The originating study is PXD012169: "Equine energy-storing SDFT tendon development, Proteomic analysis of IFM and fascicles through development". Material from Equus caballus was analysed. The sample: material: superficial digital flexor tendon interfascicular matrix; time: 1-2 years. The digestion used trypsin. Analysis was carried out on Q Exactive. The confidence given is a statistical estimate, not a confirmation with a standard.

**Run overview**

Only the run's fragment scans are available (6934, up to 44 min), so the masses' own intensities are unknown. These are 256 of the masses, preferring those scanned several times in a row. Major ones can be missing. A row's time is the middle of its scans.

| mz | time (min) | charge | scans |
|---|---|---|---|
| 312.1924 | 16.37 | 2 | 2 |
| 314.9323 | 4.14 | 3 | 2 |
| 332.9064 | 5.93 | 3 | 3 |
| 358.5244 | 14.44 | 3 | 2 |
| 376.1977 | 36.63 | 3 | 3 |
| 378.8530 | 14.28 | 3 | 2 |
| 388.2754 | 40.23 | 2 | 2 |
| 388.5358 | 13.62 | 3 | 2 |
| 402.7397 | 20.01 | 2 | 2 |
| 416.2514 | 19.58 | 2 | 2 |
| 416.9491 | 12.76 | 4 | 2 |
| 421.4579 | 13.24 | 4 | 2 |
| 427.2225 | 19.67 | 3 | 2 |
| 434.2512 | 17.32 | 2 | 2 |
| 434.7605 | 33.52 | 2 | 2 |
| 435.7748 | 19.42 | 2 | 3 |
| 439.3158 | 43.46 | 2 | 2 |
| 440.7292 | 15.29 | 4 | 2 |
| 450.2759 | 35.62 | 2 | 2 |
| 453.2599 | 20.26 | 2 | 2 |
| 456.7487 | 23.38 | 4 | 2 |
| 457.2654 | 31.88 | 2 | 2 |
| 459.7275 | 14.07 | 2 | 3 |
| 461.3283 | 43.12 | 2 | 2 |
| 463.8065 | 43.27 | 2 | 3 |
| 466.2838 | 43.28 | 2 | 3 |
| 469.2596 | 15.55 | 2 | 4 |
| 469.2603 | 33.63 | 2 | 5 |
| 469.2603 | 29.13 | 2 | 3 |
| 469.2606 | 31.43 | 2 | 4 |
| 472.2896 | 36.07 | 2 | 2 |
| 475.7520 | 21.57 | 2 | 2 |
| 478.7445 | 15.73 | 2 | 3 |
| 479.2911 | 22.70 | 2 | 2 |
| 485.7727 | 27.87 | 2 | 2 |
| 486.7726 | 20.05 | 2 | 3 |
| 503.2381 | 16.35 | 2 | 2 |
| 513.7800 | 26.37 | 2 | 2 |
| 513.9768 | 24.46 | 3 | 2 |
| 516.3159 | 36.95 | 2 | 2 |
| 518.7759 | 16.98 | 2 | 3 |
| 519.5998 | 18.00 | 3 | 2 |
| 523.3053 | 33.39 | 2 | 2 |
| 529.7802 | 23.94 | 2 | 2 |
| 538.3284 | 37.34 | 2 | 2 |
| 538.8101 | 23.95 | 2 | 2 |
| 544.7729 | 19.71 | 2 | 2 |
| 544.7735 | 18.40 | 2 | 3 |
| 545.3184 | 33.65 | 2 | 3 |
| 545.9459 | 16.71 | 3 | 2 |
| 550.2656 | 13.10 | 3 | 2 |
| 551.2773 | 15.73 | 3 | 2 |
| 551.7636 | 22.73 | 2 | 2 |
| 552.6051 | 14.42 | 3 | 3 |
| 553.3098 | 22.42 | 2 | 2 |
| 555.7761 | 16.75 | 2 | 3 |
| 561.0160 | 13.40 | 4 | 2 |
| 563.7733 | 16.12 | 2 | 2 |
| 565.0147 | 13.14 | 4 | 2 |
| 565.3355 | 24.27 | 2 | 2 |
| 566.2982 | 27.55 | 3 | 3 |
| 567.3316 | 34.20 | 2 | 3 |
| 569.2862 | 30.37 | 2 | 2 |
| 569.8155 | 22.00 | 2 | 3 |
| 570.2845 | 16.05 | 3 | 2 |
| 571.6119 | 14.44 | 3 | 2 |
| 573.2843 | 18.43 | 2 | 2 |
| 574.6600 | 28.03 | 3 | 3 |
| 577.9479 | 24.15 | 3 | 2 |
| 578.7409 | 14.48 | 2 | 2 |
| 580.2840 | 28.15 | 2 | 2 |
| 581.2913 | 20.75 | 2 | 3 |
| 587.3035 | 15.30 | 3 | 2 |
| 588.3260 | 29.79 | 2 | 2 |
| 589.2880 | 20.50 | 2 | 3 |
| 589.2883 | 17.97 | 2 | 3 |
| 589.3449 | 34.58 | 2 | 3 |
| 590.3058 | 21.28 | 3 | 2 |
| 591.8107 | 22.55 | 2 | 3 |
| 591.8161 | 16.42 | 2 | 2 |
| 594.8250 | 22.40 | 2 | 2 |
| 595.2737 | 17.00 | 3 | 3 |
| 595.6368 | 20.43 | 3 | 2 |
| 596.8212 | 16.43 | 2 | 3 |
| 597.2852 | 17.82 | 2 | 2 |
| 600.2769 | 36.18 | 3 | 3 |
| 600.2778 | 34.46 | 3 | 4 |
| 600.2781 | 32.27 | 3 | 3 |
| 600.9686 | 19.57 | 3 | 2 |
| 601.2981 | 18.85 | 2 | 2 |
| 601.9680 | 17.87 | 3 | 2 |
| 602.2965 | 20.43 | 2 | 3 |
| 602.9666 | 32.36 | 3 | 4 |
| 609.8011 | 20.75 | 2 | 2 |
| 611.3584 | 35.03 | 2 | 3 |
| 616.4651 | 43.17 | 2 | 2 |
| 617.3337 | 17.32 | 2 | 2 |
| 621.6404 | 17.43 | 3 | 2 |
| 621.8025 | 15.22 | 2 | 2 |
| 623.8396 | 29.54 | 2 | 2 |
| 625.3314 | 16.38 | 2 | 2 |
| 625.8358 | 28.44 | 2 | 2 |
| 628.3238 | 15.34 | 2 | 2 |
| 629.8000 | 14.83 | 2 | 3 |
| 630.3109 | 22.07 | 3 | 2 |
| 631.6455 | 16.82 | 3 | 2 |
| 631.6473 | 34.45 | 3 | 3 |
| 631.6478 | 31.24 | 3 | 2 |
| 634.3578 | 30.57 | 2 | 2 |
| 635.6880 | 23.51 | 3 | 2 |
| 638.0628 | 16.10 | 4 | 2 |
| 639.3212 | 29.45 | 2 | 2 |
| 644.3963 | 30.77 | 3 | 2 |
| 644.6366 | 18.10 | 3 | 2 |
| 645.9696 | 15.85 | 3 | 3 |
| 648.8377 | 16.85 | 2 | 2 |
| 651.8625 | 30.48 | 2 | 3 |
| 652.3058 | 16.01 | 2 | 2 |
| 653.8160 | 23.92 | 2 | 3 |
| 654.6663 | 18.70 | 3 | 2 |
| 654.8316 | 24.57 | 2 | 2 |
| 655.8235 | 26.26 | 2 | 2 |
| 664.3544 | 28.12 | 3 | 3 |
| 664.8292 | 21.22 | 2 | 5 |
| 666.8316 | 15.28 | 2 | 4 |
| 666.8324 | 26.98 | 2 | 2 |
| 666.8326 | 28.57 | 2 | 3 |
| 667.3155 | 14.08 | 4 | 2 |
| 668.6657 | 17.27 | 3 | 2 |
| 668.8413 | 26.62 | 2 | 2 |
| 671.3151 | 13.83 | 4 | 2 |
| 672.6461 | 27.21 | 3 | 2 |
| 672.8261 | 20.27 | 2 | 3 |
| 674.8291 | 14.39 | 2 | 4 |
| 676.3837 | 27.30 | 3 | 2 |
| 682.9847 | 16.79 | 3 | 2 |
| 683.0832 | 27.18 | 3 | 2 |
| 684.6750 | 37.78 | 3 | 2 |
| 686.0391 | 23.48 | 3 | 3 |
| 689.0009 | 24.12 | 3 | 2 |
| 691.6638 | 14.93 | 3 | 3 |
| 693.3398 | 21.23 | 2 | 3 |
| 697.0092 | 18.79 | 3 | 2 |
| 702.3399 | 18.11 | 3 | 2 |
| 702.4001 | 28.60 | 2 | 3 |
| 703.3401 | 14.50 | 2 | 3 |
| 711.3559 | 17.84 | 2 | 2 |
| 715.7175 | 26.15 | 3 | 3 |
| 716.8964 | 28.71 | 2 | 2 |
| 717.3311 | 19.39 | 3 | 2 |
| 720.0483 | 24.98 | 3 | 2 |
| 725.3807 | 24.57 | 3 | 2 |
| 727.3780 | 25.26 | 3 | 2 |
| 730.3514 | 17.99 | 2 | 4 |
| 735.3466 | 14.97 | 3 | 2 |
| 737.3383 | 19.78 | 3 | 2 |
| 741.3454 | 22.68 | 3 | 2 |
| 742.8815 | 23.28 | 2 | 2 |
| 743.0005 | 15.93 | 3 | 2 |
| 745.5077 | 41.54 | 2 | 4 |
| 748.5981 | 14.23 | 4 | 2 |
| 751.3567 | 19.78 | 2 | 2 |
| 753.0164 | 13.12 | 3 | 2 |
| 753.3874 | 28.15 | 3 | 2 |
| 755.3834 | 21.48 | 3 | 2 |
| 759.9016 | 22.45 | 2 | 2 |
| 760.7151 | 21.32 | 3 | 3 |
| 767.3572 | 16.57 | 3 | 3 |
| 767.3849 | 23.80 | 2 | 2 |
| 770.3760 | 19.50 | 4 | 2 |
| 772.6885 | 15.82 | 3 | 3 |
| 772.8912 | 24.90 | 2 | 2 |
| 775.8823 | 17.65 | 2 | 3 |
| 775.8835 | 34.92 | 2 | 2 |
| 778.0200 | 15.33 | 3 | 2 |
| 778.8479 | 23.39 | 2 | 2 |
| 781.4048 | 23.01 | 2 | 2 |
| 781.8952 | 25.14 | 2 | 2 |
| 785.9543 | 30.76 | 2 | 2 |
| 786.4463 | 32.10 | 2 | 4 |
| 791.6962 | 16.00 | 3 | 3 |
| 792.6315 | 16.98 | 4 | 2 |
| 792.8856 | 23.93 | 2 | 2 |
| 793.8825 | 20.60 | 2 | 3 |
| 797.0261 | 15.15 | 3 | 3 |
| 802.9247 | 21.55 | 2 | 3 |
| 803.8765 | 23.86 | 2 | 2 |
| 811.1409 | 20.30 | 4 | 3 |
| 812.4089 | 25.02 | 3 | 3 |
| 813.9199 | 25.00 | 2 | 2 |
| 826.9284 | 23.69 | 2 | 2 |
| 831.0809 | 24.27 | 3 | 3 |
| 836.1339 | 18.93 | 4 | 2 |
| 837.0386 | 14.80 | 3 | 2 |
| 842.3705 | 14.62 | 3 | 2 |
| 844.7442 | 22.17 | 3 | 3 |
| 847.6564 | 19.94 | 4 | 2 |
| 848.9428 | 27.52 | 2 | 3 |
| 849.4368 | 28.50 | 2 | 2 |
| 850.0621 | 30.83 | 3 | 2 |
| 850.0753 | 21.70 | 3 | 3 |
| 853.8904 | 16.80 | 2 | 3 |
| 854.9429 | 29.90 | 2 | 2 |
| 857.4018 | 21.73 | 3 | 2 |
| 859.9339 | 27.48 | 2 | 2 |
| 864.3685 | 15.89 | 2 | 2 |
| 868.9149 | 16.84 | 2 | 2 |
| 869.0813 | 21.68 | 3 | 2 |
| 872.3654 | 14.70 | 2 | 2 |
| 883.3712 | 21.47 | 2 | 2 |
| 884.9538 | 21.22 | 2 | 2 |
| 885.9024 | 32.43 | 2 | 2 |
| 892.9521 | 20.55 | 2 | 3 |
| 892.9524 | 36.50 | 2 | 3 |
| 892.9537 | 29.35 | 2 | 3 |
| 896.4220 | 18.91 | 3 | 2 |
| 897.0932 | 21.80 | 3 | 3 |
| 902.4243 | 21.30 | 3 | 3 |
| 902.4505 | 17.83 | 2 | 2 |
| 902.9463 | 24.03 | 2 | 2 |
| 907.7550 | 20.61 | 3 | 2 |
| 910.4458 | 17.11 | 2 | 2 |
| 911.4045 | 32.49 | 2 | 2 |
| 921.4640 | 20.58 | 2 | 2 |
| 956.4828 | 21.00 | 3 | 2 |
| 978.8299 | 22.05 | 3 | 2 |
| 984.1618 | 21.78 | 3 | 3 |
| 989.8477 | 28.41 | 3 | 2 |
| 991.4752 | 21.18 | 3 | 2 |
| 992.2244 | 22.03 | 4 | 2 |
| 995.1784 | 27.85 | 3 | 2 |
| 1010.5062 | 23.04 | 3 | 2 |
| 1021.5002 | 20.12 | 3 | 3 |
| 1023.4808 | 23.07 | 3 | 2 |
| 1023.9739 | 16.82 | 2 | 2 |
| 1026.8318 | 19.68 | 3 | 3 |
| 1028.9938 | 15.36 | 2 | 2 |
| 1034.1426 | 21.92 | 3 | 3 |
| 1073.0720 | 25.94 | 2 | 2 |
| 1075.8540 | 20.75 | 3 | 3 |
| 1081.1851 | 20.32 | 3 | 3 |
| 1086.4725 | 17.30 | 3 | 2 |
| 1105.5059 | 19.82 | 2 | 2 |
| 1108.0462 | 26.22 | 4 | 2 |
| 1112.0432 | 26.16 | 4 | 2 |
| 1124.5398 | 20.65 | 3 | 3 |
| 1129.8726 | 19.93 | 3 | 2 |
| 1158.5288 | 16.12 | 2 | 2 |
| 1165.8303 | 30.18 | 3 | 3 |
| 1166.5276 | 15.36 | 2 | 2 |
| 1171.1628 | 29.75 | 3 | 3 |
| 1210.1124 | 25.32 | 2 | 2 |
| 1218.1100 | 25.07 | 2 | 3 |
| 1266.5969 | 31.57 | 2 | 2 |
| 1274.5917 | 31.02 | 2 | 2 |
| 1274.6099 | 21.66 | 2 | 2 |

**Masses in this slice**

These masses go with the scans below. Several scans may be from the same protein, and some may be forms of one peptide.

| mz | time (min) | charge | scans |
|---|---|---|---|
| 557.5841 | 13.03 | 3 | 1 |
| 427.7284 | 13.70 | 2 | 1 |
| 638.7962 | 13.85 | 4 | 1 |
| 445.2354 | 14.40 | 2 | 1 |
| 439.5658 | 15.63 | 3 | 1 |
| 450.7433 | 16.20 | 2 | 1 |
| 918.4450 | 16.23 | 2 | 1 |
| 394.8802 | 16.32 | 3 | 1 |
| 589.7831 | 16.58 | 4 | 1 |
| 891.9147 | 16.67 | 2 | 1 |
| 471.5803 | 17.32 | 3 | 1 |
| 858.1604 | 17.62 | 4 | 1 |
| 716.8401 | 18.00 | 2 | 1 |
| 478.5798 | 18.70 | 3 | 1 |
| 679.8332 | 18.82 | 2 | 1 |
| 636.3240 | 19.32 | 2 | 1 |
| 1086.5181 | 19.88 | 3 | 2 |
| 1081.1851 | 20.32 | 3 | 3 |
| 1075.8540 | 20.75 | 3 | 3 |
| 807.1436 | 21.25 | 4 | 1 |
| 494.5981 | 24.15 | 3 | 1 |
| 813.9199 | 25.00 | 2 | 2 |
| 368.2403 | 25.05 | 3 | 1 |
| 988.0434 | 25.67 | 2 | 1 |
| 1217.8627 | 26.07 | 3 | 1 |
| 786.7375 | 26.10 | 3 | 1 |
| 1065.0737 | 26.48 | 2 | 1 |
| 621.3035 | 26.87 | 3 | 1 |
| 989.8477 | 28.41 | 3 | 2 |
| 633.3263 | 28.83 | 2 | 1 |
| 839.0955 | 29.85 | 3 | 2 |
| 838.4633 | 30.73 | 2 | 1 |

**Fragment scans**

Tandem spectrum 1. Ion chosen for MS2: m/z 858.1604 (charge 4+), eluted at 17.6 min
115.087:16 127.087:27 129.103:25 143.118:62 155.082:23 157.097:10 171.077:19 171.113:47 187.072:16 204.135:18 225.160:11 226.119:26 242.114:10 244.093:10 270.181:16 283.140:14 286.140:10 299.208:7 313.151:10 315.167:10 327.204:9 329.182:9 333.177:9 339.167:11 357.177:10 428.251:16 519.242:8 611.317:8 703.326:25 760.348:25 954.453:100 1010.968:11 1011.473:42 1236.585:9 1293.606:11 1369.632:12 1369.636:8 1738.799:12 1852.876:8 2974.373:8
Proposed sequence: no reliable match

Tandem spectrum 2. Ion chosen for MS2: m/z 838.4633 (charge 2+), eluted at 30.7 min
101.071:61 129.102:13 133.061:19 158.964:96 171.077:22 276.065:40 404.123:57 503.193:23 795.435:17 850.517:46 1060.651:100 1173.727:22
Proposed sequence: DC[+57.0215]QVLPLPPGLPLTR
Est. probability: 90%
Fragment annotation: 101.071 Q immonium, 276.065 b2, 404.123 b3, 503.193 b4, 850.517 y8, 1060.651 y10, 1173.727 y11

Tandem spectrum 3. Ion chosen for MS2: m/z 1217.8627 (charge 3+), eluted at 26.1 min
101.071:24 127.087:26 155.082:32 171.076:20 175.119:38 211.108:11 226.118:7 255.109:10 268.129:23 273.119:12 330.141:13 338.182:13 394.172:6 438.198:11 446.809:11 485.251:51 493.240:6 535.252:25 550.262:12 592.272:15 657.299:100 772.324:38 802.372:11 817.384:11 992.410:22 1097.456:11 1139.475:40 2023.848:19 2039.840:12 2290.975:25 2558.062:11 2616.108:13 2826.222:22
Proposed sequence: unassigned

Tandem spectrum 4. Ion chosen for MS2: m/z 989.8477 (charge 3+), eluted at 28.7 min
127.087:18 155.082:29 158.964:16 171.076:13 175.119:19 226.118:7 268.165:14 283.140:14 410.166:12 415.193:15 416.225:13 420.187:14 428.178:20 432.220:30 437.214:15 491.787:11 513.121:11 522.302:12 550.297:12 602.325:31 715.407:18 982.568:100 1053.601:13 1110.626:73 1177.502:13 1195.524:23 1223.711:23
Proposed sequence: GPSGEP[+15.9949]GTAGPP[+15.9949]GTPGPQGLLGAPGILGLP[+15.9949]GSR
Est. probability: 30%
Alternatives: none of these (70%)
Fragment annotation: 127.087 a2, 155.082 b2, 171.076 P[+15.9949]G internal, 175.119 y1, 226.118 PQ internal, 268.165 PGI internal, 283.140 GPQ internal, 410.166 b5-H2O, 415.193 y4-NH3, 428.178 b5, 432.220 y4, 437.214 PGPQG internal, 491.787 y10^2, 550.297 PGPQGL internal, 602.325 y6, 715.407 y7, 982.568 y10, 1053.601 y11, 1110.626 y12, 1177.502 b14-H2O, 1195.524 b14, 1223.711 y13

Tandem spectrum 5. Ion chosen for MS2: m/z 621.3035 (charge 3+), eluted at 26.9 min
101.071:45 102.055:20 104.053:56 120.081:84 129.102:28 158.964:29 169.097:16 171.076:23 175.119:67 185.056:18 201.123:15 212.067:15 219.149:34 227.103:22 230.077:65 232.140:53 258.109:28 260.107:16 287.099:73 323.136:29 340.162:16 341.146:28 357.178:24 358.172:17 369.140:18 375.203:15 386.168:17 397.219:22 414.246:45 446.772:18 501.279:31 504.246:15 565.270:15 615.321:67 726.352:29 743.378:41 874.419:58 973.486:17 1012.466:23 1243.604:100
Proposed sequence: DNGVFVQEVMQNSPAAR
Est. probability: 99%
Fragment annotation: 101.071 Q immonium, 102.055 E immonium, 104.053 M immonium, 120.081 F immonium, 169.097 PA internal, 175.119 y1, 212.067 b2-H2O, 230.077 b2, 258.109 QE internal, 260.107 MQ internal, 287.099 b3, 357.178 VQE internal, 358.172 a4, 369.140 b4-NH3, 375.203 FVQ internal, 386.168 b4, 397.219 y4-NH3, 414.246 y4, 501.279 y5, 504.246 FVQE internal, 615.321 y6, 726.352 y7-NH3, 743.378 y7, 874.419 y8, 973.486 y9

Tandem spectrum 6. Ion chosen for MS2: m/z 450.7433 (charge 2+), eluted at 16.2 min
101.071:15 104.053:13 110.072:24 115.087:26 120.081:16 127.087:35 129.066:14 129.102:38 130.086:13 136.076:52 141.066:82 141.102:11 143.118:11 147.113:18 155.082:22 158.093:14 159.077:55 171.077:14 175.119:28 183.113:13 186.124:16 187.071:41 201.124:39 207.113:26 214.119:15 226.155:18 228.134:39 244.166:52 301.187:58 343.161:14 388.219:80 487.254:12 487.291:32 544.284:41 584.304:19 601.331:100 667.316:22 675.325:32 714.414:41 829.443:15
Proposed sequence: ADINVSGPK
Est. probability: 99%
Fragment annotation: 127.087 GP-CO internal, 129.102 y1-H2O, 130.086 y1-NH3, 147.113 y1, 155.082 GP internal, 159.077 a2, 186.124 NV-CO internal, 187.071 b2, 214.119 NV internal, 226.155 y2-H2O, 228.134 IN internal, 244.166 y2, 301.187 y3, 343.161 DIN internal, 388.219 y4, 487.291 y5, 584.304 y6-NH3, 601.331 y6, 714.414 y7, 829.443 y8

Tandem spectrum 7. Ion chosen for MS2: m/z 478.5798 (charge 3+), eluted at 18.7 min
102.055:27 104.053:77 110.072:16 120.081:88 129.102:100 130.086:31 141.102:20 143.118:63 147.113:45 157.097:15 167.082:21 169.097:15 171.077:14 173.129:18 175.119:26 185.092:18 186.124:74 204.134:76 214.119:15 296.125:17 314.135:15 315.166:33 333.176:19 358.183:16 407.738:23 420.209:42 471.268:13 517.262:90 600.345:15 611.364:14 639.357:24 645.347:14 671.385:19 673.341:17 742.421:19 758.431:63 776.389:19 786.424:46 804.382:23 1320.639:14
Proposed sequence: LSNRPAFMPSEGK
Est. probability: 85%
Alternatives: ISNRPAFMPSEGK (15%)
Leucine and isoleucine cannot be told apart here.
Fragment annotation, taking the likeliest candidate: 102.055 E immonium, 104.053 M immonium, 120.081 F immonium, 129.102 y1-H2O, 130.086 y1-NH3, 141.102 PA-CO internal, 147.113 y1, 157.097 PS-CO internal, 167.082 PS-H2O internal, 169.097 PA internal, 173.129 a2, 185.092 PS internal, 186.124 y2-H2O, 204.134 y2, 296.125 PSE-H2O internal, 314.135 PSE internal, 315.166 b3, 333.176 y3, 358.183 SNR internal, 420.209 y4, 471.268 b4, 517.262 y5, 611.364 a6, 639.357 b6, 758.431 a7, 786.424 b7, 1320.639 y12

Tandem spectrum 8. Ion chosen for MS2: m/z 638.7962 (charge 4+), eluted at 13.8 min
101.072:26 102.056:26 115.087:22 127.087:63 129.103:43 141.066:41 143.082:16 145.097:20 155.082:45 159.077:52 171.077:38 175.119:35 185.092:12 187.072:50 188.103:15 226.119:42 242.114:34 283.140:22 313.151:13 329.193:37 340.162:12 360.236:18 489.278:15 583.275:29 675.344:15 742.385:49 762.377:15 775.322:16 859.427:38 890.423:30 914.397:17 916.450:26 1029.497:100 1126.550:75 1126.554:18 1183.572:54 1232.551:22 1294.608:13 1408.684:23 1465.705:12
Proposed sequence: unassigned

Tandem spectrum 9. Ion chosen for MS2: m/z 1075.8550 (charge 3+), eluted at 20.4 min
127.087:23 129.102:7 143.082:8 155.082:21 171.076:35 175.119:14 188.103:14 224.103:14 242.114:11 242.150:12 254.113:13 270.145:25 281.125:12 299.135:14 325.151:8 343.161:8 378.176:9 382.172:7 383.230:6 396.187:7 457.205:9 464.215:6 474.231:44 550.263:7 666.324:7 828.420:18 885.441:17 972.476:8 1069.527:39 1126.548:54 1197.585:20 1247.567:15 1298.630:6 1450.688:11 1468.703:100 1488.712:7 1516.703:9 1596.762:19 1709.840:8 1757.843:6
Proposed sequence: GPSGPPGPDGNKGEP[+15.9949]GVLGAP[+15.9949]GTAGPSGPSGLP[+15.9949]GER
Est. probability: 70%
Alternatives: none of these (30%)
Fragment annotation: 127.087 a2, 143.082 P[+15.9949]G-CO internal, 155.082 b2, 171.076 P[+15.9949]G internal, 175.119 y1, 224.103 b3-H2O, 242.114 b3, 242.150 LGA internal, 270.145 P[+15.9949]GV internal, 281.125 b4-H2O, 299.135 b4, 343.161 AP[+15.9949]GT internal, 378.176 b5-H2O, 383.230 P[+15.9949]GVL internal, 396.187 b5, 457.205 y4-NH3, 464.215 PPGPD internal, 474.231 y4, 550.263 b7, 828.420 y8, 885.441 y9, 972.476 y10, 1069.527 y11, 1126.548 y12, 1197.585 y13, 1247.567 b14, 1298.630 y14, 1450.688 y16-H2O, 1468.703 y16, 1488.712 a17, 1516.703 b17, 1596.762 y18, 1709.840 y19, 1757.843 b20

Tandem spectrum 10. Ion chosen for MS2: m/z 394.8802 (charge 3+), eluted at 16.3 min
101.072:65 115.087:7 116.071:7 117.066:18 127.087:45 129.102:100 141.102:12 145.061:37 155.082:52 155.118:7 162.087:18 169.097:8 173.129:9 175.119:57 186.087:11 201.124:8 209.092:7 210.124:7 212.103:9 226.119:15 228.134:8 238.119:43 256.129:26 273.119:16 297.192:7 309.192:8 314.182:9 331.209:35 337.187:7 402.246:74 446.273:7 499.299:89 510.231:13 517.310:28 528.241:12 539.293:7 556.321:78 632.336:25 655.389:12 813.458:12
Proposed sequence: SGQPGTVGPAGVR
Est. probability: 99%
Fragment annotation: 101.072 Q immonium, 117.066 a2, 127.087 PG-CO internal, 141.102 PA-CO internal, 145.061 b2, 155.082 PG internal, 169.097 PA internal, 173.129 TV-CO internal, 175.119 y1, 186.087 GQ internal, 201.124 TV internal, 226.119 QP internal, 228.134 AGV internal, 238.119 PGT-H2O internal, 256.129 PGT internal, 273.119 b3, 314.182 y3-NH3, 331.209 y3, 402.246 y4, 499.299 y5, 510.231 b6-H2O, 528.241 b6, 539.293 y6-NH3, 556.321 y6, 655.389 y7, 813.458 y9

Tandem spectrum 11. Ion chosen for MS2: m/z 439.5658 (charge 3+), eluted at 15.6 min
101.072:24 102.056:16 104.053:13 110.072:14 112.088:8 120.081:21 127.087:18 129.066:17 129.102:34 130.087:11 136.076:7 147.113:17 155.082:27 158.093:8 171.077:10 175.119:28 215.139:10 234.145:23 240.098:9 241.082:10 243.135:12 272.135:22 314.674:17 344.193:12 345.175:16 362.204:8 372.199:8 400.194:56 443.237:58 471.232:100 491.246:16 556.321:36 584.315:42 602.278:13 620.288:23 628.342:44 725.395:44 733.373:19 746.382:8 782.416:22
Proposed sequence: RDQALLEEQSK
Est. probability: 99%
Fragment annotation: 101.072 Q immonium, 102.056 E immonium, 112.088 R-NH3 immonium, 129.102 y1-H2O, 130.087 y1-NH3, 147.113 y1, 215.139 LE-CO internal, 234.145 y2, 243.135 LE internal, 272.135 b2, 344.193 y3-H2O, 345.175 y3-NH3, 362.204 y3, 372.199 a3, 400.194 b3, 443.237 a4, 471.232 b4, 491.246 y4, 556.321 a5, 584.315 b5, 602.278 y5-H2O, 620.288 y5, 733.373 y6

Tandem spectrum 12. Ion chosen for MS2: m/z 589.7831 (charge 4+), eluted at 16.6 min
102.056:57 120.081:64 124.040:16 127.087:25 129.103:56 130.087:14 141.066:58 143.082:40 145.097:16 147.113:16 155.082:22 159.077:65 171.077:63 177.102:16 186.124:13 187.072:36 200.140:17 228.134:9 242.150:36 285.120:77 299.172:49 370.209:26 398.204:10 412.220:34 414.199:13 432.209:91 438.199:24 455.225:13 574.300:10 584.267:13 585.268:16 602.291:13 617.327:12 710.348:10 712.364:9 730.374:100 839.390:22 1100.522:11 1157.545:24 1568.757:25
Proposed sequence: GEP[+15.9949]GNIGFP[+15.9949]GP[+15.9949]KGPSGEP[+15.9949]GKP[+15.9949]GDK
Est. probability: 35%
Alternatives: none of these (65%)
Fragment annotation: 102.056 E immonium, 120.081 F immonium, 127.087 GP-CO internal, 129.103 y1-H2O, 130.087 y1-NH3, 143.082 P[+15.9949]G-CO internal, 147.113 y1, 155.082 GP internal, 159.077 a2, 171.077 P[+15.9949]G internal, 186.124 KG internal, 187.072 b2, 200.140 NI-CO internal, 228.134 NI internal, 242.150 P[+15.9949]K internal, 285.120 P[+15.9949]GN internal, 299.172 GP[+15.9949]K internal, 370.209 KGPS internal, 398.204 P[+15.9949]GNI internal, 412.220 P[+15.9949]GP[+15.9949]K internal, 414.199 y4-H2O, 432.209 y4, 455.225 P[+15.9949]GNIG internal, 584.267 b6, 602.291 P[+15.9949]GNIGF internal, 617.327 y6, 712.364 y7-H2O, 730.374 y7, 1100.522 y11, 1157.545 y12, 1568.757 y16

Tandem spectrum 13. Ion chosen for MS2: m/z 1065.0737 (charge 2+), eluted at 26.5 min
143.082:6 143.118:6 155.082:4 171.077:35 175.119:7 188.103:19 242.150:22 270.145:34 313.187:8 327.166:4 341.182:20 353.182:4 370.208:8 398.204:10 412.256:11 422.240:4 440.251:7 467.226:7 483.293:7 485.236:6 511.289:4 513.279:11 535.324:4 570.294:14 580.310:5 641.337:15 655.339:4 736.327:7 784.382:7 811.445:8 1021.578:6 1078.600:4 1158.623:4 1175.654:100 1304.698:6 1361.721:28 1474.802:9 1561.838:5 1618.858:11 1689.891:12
Proposed sequence: GLP[+15.9949]GVAGSLGEPGPLGIAGPP[+15.9949]GAR
Est. probability: 65%
Alternatives: none of these (35%)
Fragment annotation: 143.082 P[+15.9949]G-CO internal, 143.118 a2, 155.082 PG internal, 171.077 P[+15.9949]G internal, 175.119 y1, 242.150 GIA internal, 270.145 P[+15.9949]GV internal, 313.187 a4, 341.182 b4, 398.204 P[+15.9949]GVAG internal, 412.256 a5, 422.240 b5-H2O, 440.251 b5, 483.293 a6, 485.236 P[+15.9949]GVAGS internal, 511.289 b6, 513.279 y5, 535.324 PGPLGI internal, 570.294 y6, 641.337 y7, 655.339 b8, 811.445 y9, 1021.578 y11, 1078.600 y12, 1158.623 y13-NH3, 1175.654 y13, 1304.698 y14, 1361.721 y15, 1474.802 y16, 1561.838 y17, 1618.858 y18, 1689.891 y19

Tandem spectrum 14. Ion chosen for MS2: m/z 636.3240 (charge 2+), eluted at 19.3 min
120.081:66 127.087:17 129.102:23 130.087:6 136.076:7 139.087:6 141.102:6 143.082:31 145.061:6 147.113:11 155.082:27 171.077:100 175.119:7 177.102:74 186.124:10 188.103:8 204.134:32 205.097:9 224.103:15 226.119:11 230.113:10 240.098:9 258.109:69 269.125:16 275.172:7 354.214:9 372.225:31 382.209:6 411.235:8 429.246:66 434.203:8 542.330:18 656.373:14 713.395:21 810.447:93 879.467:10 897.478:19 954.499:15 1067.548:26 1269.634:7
Proposed sequence: GFP[+15.9949]GSPGNIGPAGK
Est. probability: 90%
Fragment annotation: 120.081 F immonium, 127.087 PG-CO internal, 129.102 y1-H2O, 130.087 y1-NH3, 143.082 P[+15.9949]G-CO internal, 145.061 GS internal, 147.113 y1, 155.082 PG internal, 171.077 P[+15.9949]G internal, 177.102 a2, 186.124 y2-H2O, 204.134 y2, 205.097 b2, 226.119 GPA internal, 240.098 P[+15.9949]GS-H2O internal, 258.109 P[+15.9949]GS internal, 269.125 PGN internal, 275.172 y3, 354.214 y4-H2O, 372.225 y4, 382.209 PGNI internal, 429.246 y5, 542.330 y6, 656.373 y7, 713.395 y8, 810.447 y9, 879.467 y10-H2O, 897.478 y10, 954.499 y11, 1067.548 y12

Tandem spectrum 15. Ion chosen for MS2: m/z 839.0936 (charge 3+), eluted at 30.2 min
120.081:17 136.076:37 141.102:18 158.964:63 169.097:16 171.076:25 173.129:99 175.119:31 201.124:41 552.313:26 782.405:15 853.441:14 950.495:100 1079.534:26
Proposed sequence: TVSGNTVEYALTSLEPATEYTLR
Est. probability: 90%
Fragment annotation: 136.076 Y immonium, 141.102 PA-CO internal, 169.097 PA internal, 173.129 a2, 175.119 y1, 201.124 b2, 552.313 y4, 782.405 y6, 853.441 y7, 950.495 y8, 1079.534 y9

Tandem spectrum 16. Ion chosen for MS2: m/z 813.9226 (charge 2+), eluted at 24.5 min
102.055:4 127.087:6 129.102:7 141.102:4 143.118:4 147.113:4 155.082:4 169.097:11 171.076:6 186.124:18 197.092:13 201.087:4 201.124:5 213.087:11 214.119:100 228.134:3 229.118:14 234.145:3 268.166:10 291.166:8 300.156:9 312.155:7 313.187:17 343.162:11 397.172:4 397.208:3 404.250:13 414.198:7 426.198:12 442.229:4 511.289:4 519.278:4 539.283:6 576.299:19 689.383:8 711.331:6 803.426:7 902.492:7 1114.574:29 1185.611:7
Proposed sequence: VNVEAPDVNIGDLGSK
Est. probability: 99%
Fragment annotation: 102.055 E immonium, 129.102 y1-H2O, 141.102 AP-CO internal, 147.113 y1, 169.097 AP internal, 186.124 a2, 197.092 b2-NH3, 201.087 EA internal, 201.124 VE-CO internal, 213.087 PD internal, 214.119 b2, 228.134 NI internal, 229.118 VE internal, 234.145 y2, 291.166 y3, 300.156 VEA internal, 312.155 PDV internal, 313.187 b3, 343.162 NVE internal, 397.208 VEAP internal, 404.250 y4, 414.198 NVEA internal, 426.198 PDVN internal, 442.229 b4, 519.278 y5, 539.283 PDVNI internal, 576.299 y6, 689.383 y7, 803.426 y8, 902.492 y9, 1114.574 y11, 1185.611 y12

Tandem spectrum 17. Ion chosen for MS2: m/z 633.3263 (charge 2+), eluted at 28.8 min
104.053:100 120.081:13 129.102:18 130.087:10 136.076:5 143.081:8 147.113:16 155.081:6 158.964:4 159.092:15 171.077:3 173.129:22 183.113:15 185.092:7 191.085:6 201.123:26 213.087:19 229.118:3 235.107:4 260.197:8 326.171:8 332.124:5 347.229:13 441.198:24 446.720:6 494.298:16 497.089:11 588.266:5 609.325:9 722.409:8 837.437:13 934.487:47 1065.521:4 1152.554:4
Proposed sequence: ISMPDLDFSLK
Est. probability: 99%
Fragment annotation: 104.053 M immonium, 120.081 F immonium, 129.102 y1-H2O, 130.087 y1-NH3, 147.113 y1, 173.129 a2, 183.113 b2-H2O, 185.092 PD-CO internal, 201.123 b2, 213.087 PD internal, 229.118 DL internal, 235.107 FS internal, 260.197 y2, 326.171 PDL internal, 347.229 y3, 441.198 PDLD internal, 494.298 y4, 588.266 PDLDF internal, 609.325 y5, 722.409 y6, 837.437 y7, 934.487 y8, 1065.521 y9, 1152.554 y10

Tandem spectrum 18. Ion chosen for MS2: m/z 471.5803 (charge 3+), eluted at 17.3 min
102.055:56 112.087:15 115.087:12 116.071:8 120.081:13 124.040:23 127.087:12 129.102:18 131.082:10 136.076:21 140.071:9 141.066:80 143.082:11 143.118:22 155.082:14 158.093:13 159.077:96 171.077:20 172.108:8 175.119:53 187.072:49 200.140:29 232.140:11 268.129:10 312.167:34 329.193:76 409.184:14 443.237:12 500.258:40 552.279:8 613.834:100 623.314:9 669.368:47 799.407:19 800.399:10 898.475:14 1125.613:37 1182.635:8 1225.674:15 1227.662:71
Proposed sequence: GETGLRGEIGNPGR
Est. probability: 99%
Fragment annotation: 102.055 E immonium, 112.087 R-NH3 immonium, 127.087 PG-CO internal, 155.082 PG internal, 158.093 y1-NH3, 159.077 a2, 175.119 y1, 187.072 b2, 232.140 y2, 312.167 y3-NH3, 329.193 y3, 443.237 y4, 500.258 y5, 613.834 y12^2, 799.407 y8, 1125.613 y11

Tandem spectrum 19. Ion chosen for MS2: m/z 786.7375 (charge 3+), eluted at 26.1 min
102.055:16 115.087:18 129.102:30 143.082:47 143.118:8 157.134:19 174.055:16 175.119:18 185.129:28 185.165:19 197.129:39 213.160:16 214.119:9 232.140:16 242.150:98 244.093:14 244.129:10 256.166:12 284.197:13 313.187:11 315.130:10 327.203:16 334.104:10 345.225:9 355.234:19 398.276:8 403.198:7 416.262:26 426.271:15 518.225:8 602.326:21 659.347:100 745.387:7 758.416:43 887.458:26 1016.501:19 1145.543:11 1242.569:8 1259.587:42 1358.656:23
Proposed sequence: AAVLALW[+31.9898]DKVNEEEVGGEALGR
Est. probability: 60%
Alternatives: none of these (40%)
Fragment annotation: 102.055 E immonium, 115.087 a2, 143.082 b2, 157.134 LA-CO internal, 175.119 y1, 185.129 LA internal, 185.165 VL-CO internal, 213.160 VL internal, 214.119 VN internal, 232.140 y2, 242.150 b3, 244.093 NE internal, 244.129 DK internal, 284.197 AVL internal, 315.130 GGEA internal, 334.104 W[+31.9898]D internal, 345.225 y3, 355.234 b4, 398.276 a5, 403.198 ALW[+31.9898] internal, 416.262 y4, 426.271 b5, 518.225 ALW[+31.9898]D internal, 602.326 y6, 659.347 y7, 758.416 y8, 887.458 y9, 1016.501 y10, 1145.543 y11, 1242.569 y12-NH3, 1259.587 y12, 1358.656 y13

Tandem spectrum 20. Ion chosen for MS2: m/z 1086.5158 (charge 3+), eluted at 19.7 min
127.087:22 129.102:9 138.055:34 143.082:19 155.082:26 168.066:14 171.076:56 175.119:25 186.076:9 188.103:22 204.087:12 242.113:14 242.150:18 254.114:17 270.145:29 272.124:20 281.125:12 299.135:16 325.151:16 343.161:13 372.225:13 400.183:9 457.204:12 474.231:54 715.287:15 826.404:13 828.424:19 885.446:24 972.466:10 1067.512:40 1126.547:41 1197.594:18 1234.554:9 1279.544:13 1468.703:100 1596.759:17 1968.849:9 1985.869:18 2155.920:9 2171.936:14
Proposed sequence: GPSGP[+15.9949]P[+15.9949]GPDGNKGEP[+15.9949]GVLGAP[+15.9949]GTAGPSGPSGLP[+15.9949]GER
Est. probability: 20%
Alternatives: GPSGPP[+15.9949]GP[+15.9949]DGNKGEP[+15.9949]GVLGAP[+15.9949]GTAGPSGPSGLP[+15.9949]GER (20%); none of these (60%)
The doubt is over which residue is modified.
Fragment annotation, taking the likeliest candidate: 127.087 a2, 143.082 GP[+15.9949]-CO internal, 155.082 b2, 171.076 GP[+15.9949] internal, 175.119 y1, 242.113 b3, 242.150 LGA internal, 254.114 P[+15.9949]GT-H2O internal, 270.145 P[+15.9949]GV internal, 272.124 P[+15.9949]GT internal, 281.125 b4-H2O, 299.135 b4, 343.161 AP[+15.9949]GT internal, 400.183 P[+15.9949]GTAG internal, 457.204 y4-NH3, 474.231 y4, 828.424 y8, 885.446 y9, 972.466 y10, 1067.512 y35^3, 1126.547 y12, 1197.594 y13, 1279.544 b14, 1468.703 y16, 1596.759 y18

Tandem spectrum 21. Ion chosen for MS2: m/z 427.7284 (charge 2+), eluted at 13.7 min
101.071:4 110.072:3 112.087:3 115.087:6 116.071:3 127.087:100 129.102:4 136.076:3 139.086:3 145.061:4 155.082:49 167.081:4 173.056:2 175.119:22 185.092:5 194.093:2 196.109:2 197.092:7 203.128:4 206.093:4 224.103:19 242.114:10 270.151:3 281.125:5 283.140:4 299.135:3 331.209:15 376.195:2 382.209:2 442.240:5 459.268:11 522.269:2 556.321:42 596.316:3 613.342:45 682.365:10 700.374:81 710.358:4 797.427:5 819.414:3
Proposed sequence: GPSGPQGVR
Est. probability: 99%
Fragment annotation: 101.071 Q immonium, 112.087 R-NH3 immonium, 127.087 a2, 145.061 SG internal, 155.082 b2, 167.081 PS-H2O internal, 175.119 y1, 185.092 PS internal, 224.103 b3-H2O, 242.114 b3, 270.151 y5-NH3^2, 281.125 b4-H2O, 283.140 GPQ internal, 299.135 b4, 331.209 y3, 382.209 PQGV internal, 442.240 y4-NH3, 459.268 y4, 556.321 y5, 596.316 y6-NH3, 613.342 y6, 682.365 y7-H2O, 700.374 y7, 797.427 y8

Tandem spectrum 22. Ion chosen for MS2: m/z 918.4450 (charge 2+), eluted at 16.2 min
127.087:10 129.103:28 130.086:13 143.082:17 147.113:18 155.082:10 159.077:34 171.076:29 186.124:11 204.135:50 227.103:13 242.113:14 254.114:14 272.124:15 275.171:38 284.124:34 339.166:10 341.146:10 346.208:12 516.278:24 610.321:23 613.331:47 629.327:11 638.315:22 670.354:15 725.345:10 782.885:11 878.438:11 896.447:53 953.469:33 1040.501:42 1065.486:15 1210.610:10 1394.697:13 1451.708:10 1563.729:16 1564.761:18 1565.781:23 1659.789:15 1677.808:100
Proposed sequence: TGP[+15.9949]P[+15.9949]GPSGISGP[+15.9949]P[+15.9949]GPP[+15.9949]GAAGK
Est. probability: 70%
Alternatives: none of these (30%)
Fragment annotation: 127.087 GP-CO internal, 129.103 y1-H2O, 130.086 y1-NH3, 143.082 AA internal, 147.113 y1, 155.082 GP internal, 159.077 b2, 171.076 GP[+15.9949] internal, 186.124 y2-H2O, 204.135 y2, 227.103 P[+15.9949]P[+15.9949] internal, 242.113 GPS internal, 254.114 b3-H2O, 272.124 b3, 275.171 y3, 284.124 GP[+15.9949]P[+15.9949] internal, 339.166 PP[+15.9949]GA internal, 341.146 GP[+15.9949]P[+15.9949]G internal, 346.208 y4, 516.278 y6, 613.331 y7, 670.354 y8, 782.885 y18^2, 896.447 y10, 953.469 y11, 1040.501 y12, 1210.610 y14, 1394.697 y16, 1451.708 y17, 1564.761 y18, 1659.789 y19-H2O, 1677.808 y19

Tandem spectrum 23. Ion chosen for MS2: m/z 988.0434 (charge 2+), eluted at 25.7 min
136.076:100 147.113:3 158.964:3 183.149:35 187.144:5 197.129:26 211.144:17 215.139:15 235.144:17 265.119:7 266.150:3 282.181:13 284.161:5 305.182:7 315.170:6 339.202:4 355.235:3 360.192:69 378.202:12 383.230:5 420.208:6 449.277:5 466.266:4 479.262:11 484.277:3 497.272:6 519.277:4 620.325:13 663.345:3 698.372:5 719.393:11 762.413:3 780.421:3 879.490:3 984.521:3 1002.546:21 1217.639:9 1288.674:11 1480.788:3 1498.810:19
Proposed sequence: ITYVPIAGGTPSVVTVDGTK
Est. probability: 99%
Fragment annotation: 136.076 Y immonium, 147.113 y1, 183.149 PI-CO internal, 187.144 a2, 197.129 b2-H2O, 211.144 PI internal, 215.139 b2, 265.119 TY internal, 266.150 PSV-H2O internal, 282.181 PIA internal, 284.161 PSV internal, 305.182 y3, 339.202 PIAG internal, 360.192 b3-H2O, 378.202 b3, 383.230 PSVV internal, 420.208 y4, 484.277 PSVVT internal, 497.272 PIAGGT internal, 519.277 y5, 620.325 y6, 719.393 y7, 1002.546 y10, 1217.639 y13, 1288.674 y14, 1480.788 y16-H2O, 1498.810 y16

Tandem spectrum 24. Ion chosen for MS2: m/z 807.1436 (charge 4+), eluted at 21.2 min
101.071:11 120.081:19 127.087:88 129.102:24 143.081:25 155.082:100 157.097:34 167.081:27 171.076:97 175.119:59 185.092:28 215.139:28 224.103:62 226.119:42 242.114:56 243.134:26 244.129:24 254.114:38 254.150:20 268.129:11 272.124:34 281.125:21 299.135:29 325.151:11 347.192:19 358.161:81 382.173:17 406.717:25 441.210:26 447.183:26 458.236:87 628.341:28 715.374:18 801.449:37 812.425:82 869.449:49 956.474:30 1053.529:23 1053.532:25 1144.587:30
Proposed sequence: GPSGPP[+15.9949]GPDGNKGEP[+15.9949]GVLGAP[+15.9949]GTAGPSGPSGLPGER
Est. probability: 30%
Alternatives: none of these (70%)
Fragment annotation: 127.087 a2, 129.102 GV-CO internal, 143.081 P[+15.9949]G-CO internal, 155.082 b2, 157.097 GV internal, 167.081 PS-H2O internal, 171.076 P[+15.9949]G internal, 175.119 y1, 185.092 PS internal, 224.103 b3-H2O, 226.119 AGP internal, 242.114 b3, 254.114 P[+15.9949]GT-H2O internal, 268.129 GPP[+15.9949] internal, 272.124 P[+15.9949]GT internal, 281.125 b4-H2O, 299.135 b4, 325.151 GPP[+15.9949]G internal, 406.717 y8^2, 441.210 y4-NH3, 458.236 y4, 628.341 y6, 715.374 y7, 812.425 y8, 869.449 y9, 956.474 y10, 1053.532 y11

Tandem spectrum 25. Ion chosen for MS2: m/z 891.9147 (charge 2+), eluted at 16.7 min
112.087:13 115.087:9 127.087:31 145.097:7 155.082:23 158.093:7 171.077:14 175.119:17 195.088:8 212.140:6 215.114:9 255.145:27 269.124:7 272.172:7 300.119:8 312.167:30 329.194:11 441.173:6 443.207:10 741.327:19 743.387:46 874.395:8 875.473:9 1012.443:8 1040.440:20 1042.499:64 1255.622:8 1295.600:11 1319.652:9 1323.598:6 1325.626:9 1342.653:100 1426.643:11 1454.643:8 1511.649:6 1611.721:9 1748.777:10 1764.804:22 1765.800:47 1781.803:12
Proposed sequence: GPNGDSGRP[+15.9949]GEP[+15.9949]GLMGPR
Est. probability: 70%
Alternatives: none of these (30%)
Fragment annotation: 112.087 R-NH3 immonium, 127.087 a2, 155.082 b2, 158.093 y1-NH3, 171.077 P[+15.9949]G internal, 175.119 y1, 255.145 y2-NH3, 269.124 b3, 272.172 y2, 300.119 P[+15.9949]GE internal, 312.167 y3-NH3, 329.194 y3, 441.173 b5, 443.207 y4-NH3, 741.327 b8, 743.387 y7, 1012.443 a11, 1040.440 b11, 1042.499 y10, 1255.622 y12, 1295.600 a14, 1323.598 b14, 1325.626 y13-NH3, 1342.653 y13, 1426.643 a15, 1454.643 b15, 1511.649 b16, 1611.721 y16-NH3

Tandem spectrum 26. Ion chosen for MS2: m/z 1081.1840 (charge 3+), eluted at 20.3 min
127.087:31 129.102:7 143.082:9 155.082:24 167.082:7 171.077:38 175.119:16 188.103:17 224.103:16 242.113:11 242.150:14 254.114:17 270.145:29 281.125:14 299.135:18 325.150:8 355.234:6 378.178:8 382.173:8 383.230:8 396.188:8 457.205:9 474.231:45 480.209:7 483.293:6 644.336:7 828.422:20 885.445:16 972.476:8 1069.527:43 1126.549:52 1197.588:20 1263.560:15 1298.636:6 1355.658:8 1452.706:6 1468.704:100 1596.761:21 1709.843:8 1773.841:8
Proposed sequence: GPSGPP[+15.9949]GPDGNKGEP[+15.9949]GVLGAP[+15.9949]GTAGPSGPSGLP[+15.9949]GER
Est. probability: 70%
Alternatives: none of these (30%)
Fragment annotation: 127.087 a2, 143.082 P[+15.9949]G-CO internal, 155.082 b2, 171.077 P[+15.9949]G internal, 175.119 y1, 224.103 b3-H2O, 242.113 b3, 242.150 LGA internal, 270.145 P[+15.9949]GV internal, 281.125 b4-H2O, 299.135 b4, 325.150 GPP[+15.9949]G internal, 378.178 b5-H2O, 383.230 P[+15.9949]GVL internal, 396.188 b5, 457.205 y4-NH3, 474.231 y4, 480.209 PP[+15.9949]GPD internal, 644.336 y6, 828.422 y8, 885.445 y9, 972.476 y10, 1069.527 y11, 1126.549 y12, 1197.588 y13, 1263.560 b14, 1298.636 y14, 1355.658 y15, 1468.704 y16, 1596.761 y18, 1709.843 y19, 1773.841 b20

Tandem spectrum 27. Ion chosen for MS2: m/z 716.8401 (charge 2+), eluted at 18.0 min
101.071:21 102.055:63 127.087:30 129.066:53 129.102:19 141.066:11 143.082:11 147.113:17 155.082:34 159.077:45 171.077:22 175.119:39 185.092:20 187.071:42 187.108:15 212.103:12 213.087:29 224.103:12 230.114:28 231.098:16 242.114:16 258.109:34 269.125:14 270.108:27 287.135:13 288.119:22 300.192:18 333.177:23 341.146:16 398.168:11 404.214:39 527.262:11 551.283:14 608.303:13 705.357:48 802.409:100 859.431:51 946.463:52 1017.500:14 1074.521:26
Proposed sequence: AGETGASGPPGFAGEK
Est. probability: 99%
Fragment annotation: 101.071 a2, 102.055 E immonium, 127.087 GP-CO internal, 129.066 b2, 129.102 y1-H2O, 141.066 TG-H2O internal, 147.113 y1, 155.082 GP internal, 159.077 TG internal, 187.071 GE internal, 213.087 ET-H2O internal, 224.103 SGP-H2O internal, 230.114 a3, 231.098 ET internal, 242.114 SGP internal, 258.109 b3, 270.108 GET-H2O internal, 288.119 GET internal, 333.177 y3, 341.146 b4-H2O, 398.168 b5-H2O, 404.214 y4, 527.262 PPGFAG internal, 551.283 y5, 608.303 y6, 705.357 y7, 802.409 y8, 859.431 y9, 946.463 y10, 1017.500 y11, 1074.521 y12

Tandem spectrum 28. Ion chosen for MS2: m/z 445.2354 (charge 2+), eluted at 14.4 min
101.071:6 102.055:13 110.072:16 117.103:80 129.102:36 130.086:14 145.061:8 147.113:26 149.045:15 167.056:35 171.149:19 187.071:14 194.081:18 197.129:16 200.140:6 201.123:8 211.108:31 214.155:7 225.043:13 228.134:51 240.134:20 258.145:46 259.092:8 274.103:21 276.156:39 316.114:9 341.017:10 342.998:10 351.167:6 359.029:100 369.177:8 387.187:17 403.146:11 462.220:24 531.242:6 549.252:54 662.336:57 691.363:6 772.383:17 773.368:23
Proposed sequence: VQLSGEEK
Est. probability: 99%
Fragment annotation: 101.071 Q immonium, 102.055 E immonium, 129.102 y1-H2O, 130.086 y1-NH3, 145.061 SG internal, 147.113 y1, 187.071 GE internal, 200.140 a2, 201.123 LS internal, 211.108 b2-NH3, 228.134 b2, 258.145 y2-H2O, 259.092 EE internal, 274.103 SGE internal, 276.156 y2, 316.114 GEE internal, 387.187 y3-H2O, 403.146 SGEE internal, 462.220 y4, 531.242 y5-H2O, 549.252 y5, 662.336 y6, 772.383 y7-H2O, 773.368 y7-NH3

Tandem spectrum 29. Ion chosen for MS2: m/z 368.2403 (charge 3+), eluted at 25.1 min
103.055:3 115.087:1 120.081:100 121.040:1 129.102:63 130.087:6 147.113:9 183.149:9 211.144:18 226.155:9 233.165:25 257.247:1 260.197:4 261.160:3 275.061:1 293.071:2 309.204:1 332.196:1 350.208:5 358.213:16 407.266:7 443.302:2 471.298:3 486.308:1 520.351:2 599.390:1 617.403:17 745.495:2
Proposed sequence: FLPKPLFLK
Est. probability: 99%
Fragment annotation: 120.081 F immonium, 129.102 y1-H2O, 130.087 y1-NH3, 147.113 y1, 183.149 LP-CO internal, 211.144 LP internal, 226.155 PK internal, 233.165 a2, 260.197 y2, 261.160 b2, 309.204 y5^2, 358.213 b3, 407.266 y3, 471.298 PLFL internal, 486.308 b4, 520.351 y4, 617.403 y5, 745.495 y6

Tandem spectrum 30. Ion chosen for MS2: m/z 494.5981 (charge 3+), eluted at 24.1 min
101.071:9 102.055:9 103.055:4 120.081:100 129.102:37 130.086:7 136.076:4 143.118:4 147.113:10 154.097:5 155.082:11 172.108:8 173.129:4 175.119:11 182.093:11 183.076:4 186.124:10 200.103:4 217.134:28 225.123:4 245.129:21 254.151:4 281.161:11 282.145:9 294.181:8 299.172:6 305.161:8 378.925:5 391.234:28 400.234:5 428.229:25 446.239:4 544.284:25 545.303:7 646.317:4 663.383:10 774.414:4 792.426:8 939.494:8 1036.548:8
Proposed sequence: QAVFPFESGKPFK
Est. probability: 99%
Fragment annotation: 101.071 a1, 102.055 E immonium, 120.081 F immonium, 129.102 y1-H2O, 130.086 y1-NH3, 147.113 y1, 172.108 a2, 182.093 b2-H2O, 183.076 b2-NH3, 186.124 GK internal, 200.103 b2, 217.134 FP-CO internal, 245.129 FP internal, 281.161 b3-H2O, 282.145 b3-NH3, 294.181 y2, 299.172 b3, 391.234 y3, 428.229 b4-H2O, 446.239 b4, 646.317 PFESGK internal, 663.383 y6, 774.414 y7-H2O, 792.426 y7, 939.494 y8, 1036.548 y9

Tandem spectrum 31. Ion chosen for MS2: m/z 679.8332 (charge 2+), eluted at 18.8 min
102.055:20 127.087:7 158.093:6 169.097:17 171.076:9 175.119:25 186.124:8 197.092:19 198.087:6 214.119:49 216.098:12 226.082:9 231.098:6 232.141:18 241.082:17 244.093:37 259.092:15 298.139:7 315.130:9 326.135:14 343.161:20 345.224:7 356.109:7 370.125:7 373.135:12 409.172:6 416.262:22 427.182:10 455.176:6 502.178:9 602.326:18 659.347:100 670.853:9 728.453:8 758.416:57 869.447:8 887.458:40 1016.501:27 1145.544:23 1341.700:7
Proposed sequence: VNEEEVGGEALGR
Est. probability: 99%
Fragment annotation: 102.055 E immonium, 158.093 y1-NH3, 175.119 y1, 186.124 a2, 197.092 b2-NH3, 214.119 b2, 216.098 NE-CO internal, 226.082 NE-H2O internal, 231.098 EE-CO internal, 232.141 y2, 241.082 EE-H2O internal, 244.093 NE internal, 259.092 EE internal, 315.130 GGEA internal, 326.135 b3-NH3, 343.161 b3, 345.224 y3, 373.135 NEE internal, 416.262 y4, 455.176 b4-NH3, 502.178 NEEE internal, 602.326 y6, 659.347 y7, 758.416 y8, 869.447 y9-H2O, 887.458 y9, 1016.501 y10, 1145.544 y11

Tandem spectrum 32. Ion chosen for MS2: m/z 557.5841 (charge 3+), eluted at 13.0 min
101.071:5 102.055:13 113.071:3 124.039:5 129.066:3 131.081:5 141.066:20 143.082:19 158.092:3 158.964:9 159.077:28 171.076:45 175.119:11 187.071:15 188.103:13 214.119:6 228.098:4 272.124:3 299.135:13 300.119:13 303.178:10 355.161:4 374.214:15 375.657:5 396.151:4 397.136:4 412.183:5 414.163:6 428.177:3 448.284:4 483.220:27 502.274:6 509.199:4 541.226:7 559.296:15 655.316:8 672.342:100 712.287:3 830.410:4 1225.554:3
Proposed sequence: GEP[+15.9949]GAP[+15.9949]GENGTP[+15.9949]GQAGAR
Est. probability: 85%
Alternatives: none of these (15%)
Fragment annotation: 101.071 Q immonium, 102.055 E immonium, 129.066 GA internal, 143.082 P[+15.9949]G-CO internal, 158.092 y1-NH3, 159.077 a2, 171.076 P[+15.9949]G internal, 175.119 y1, 187.071 b2, 272.124 a3, 299.135 P[+15.9949]GQ internal, 300.119 b3, 303.178 y3, 355.161 P[+15.9949]GAP[+15.9949] internal, 374.214 y4, 412.183 P[+15.9949]GAP[+15.9949]G internal, 414.163 P[+15.9949]GEN internal, 428.177 b5, 502.274 y5, 541.226 b6, 559.296 y6, 655.316 y7-NH3, 672.342 y7, 830.410 y9, 1225.554 y13-H2O

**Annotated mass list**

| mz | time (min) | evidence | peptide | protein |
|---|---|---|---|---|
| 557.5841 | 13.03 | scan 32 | GEP[+15.9949]GAP[+15.9949]GENGTP[+15.9949]GQAGAR | COL1A2 |
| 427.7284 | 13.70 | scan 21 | GPSGPQGVR | COL1A2 |
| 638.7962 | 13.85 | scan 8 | unknown | - |
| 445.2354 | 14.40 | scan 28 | VQLSGEEK | HBB (or a close relative) |
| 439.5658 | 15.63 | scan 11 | RDQALLEEQSK | ACTN4 |
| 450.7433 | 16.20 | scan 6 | ADINVSGPK | AHNAK |
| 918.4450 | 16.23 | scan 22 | TGP[+15.9949]P[+15.9949]GPSGISGP[+15.9949]P[+15.9949]GPP[+15.9949]GAAGK (uncertain) | COL1A2, if the peptide is right |
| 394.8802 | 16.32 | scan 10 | SGQPGTVGPAGVR | COL1A2 |
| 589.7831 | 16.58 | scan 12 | GEP[+15.9949]GNIGFP[+15.9949]GP[+15.9949]KGPSGEP[+15.9949]GKP[+15.9949]GDK (only a guess) | COL1A2, if the peptide is right |
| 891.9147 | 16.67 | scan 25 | GPNGDSGRP[+15.9949]GEP[+15.9949]GLMGPR (uncertain) | COL1A2, if the peptide is right |
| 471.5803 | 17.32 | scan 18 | GETGLRGEIGNPGR | COL1A2 |
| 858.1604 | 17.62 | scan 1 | unknown | - |
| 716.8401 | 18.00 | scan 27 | AGETGASGPPGFAGEK | COL1A2 |
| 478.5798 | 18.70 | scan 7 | LSNRPAFMPSEGK | ACTN4 |
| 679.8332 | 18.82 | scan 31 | VNEEEVGGEALGR | HBB (or a close relative) |
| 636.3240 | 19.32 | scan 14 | GFP[+15.9949]GSPGNIGPAGK | COL1A2 |
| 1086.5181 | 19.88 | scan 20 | GPSGP[+15.9949]P[+15.9949]GPDGNKGEP[+15.9949]GVLGAP[+15.9949]GTAGPSGPSGLP[+15.9949]GER (only a guess) | COL1A2, if the peptide is right |
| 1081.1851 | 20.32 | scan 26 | GPSGPP[+15.9949]GPDGNKGEP[+15.9949]GVLGAP[+15.9949]GTAGPSGPSGLP[+15.9949]GER (uncertain) | COL1A2, if the peptide is right |
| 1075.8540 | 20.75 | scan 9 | GPSGPPGPDGNKGEP[+15.9949]GVLGAP[+15.9949]GTAGPSGPSGLP[+15.9949]GER (uncertain) | COL1A2, if the peptide is right |
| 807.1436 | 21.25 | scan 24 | GPSGPP[+15.9949]GPDGNKGEP[+15.9949]GVLGAP[+15.9949]GTAGPSGPSGLPGER (only a guess) | COL1A2, if the peptide is right |
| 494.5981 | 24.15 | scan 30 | QAVFPFESGKPFK | LGALS3 |
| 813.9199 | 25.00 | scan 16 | VNVEAPDVNIGDLGSK | AHNAK |
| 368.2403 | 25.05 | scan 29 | FLPKPLFLK | Glutathione S-transferase (A0A3Q2I9R9) |
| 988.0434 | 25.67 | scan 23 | ITYVPIAGGTPSVVTVDGTK | TNC |
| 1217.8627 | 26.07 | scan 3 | unknown | - |
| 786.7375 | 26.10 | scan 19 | AAVLALW[+31.9898]DKVNEEEVGGEALGR (uncertain) | HBB (or a close relative), if the peptide is right |
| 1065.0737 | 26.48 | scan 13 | GLP[+15.9949]GVAGSLGEPGPLGIAGPP[+15.9949]GAR (uncertain) | COL1A2, if the peptide is right |
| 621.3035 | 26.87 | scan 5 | DNGVFVQEVMQNSPAAR | AHNAK |
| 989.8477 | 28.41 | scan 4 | GPSGEP[+15.9949]GTAGPP[+15.9949]GTPGPQGLLGAPGILGLP[+15.9949]GSR (only a guess) | COL1A2, if the peptide is right |
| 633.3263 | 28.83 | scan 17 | ISMPDLDFSLK | AHNAK |
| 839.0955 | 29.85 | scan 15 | TVSGNTVEYALTSLEPATEYTLR | TNC |
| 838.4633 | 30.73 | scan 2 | DC[+57.0215]QVLPLPPGLPLTR | LAMA5 |

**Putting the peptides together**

- Scans 5, 6, 16 and 17: 4 peptides of AHNAK nucleoprotein (AHNAK, A0A3Q2HJF2). These scans cover residues 30-46, 664-679, 1739-1747 and 4374-4384 of its 5885 residues.
- Scans 7 and 11: 2 peptides of F-actin cross-linking protein (ACTN4, A0A3Q2I5S8). These scans cover residues 366-378 and 633-643 of its 906 residues.
- Scans 10, 14, 18, 21, 27 and 32: 6 peptides of Collagen type I alpha 2 chain (COL1A2, F6RTI8). These scans cover residues 197-214, 449-462, 656-669, 829-844, 995-1003 and 1066-1078 of its 1364 residues. Scans 4, 9, 12, 13, 20, 22, 24, 25 and 26 may belong here too.
- Scans 15 and 23: 2 peptides of Tenascin (TNC, A0A3Q2HD92). These scans cover residues 1925-1944 and 2027-2049 of its 2384 residues.
- Scans 28 and 31: 2 peptides of Hemoglobin subunit beta (HBB, P02062). These scans cover residues 1-8 and 18-30 of its 146 residues. Scan 19 may belong here too.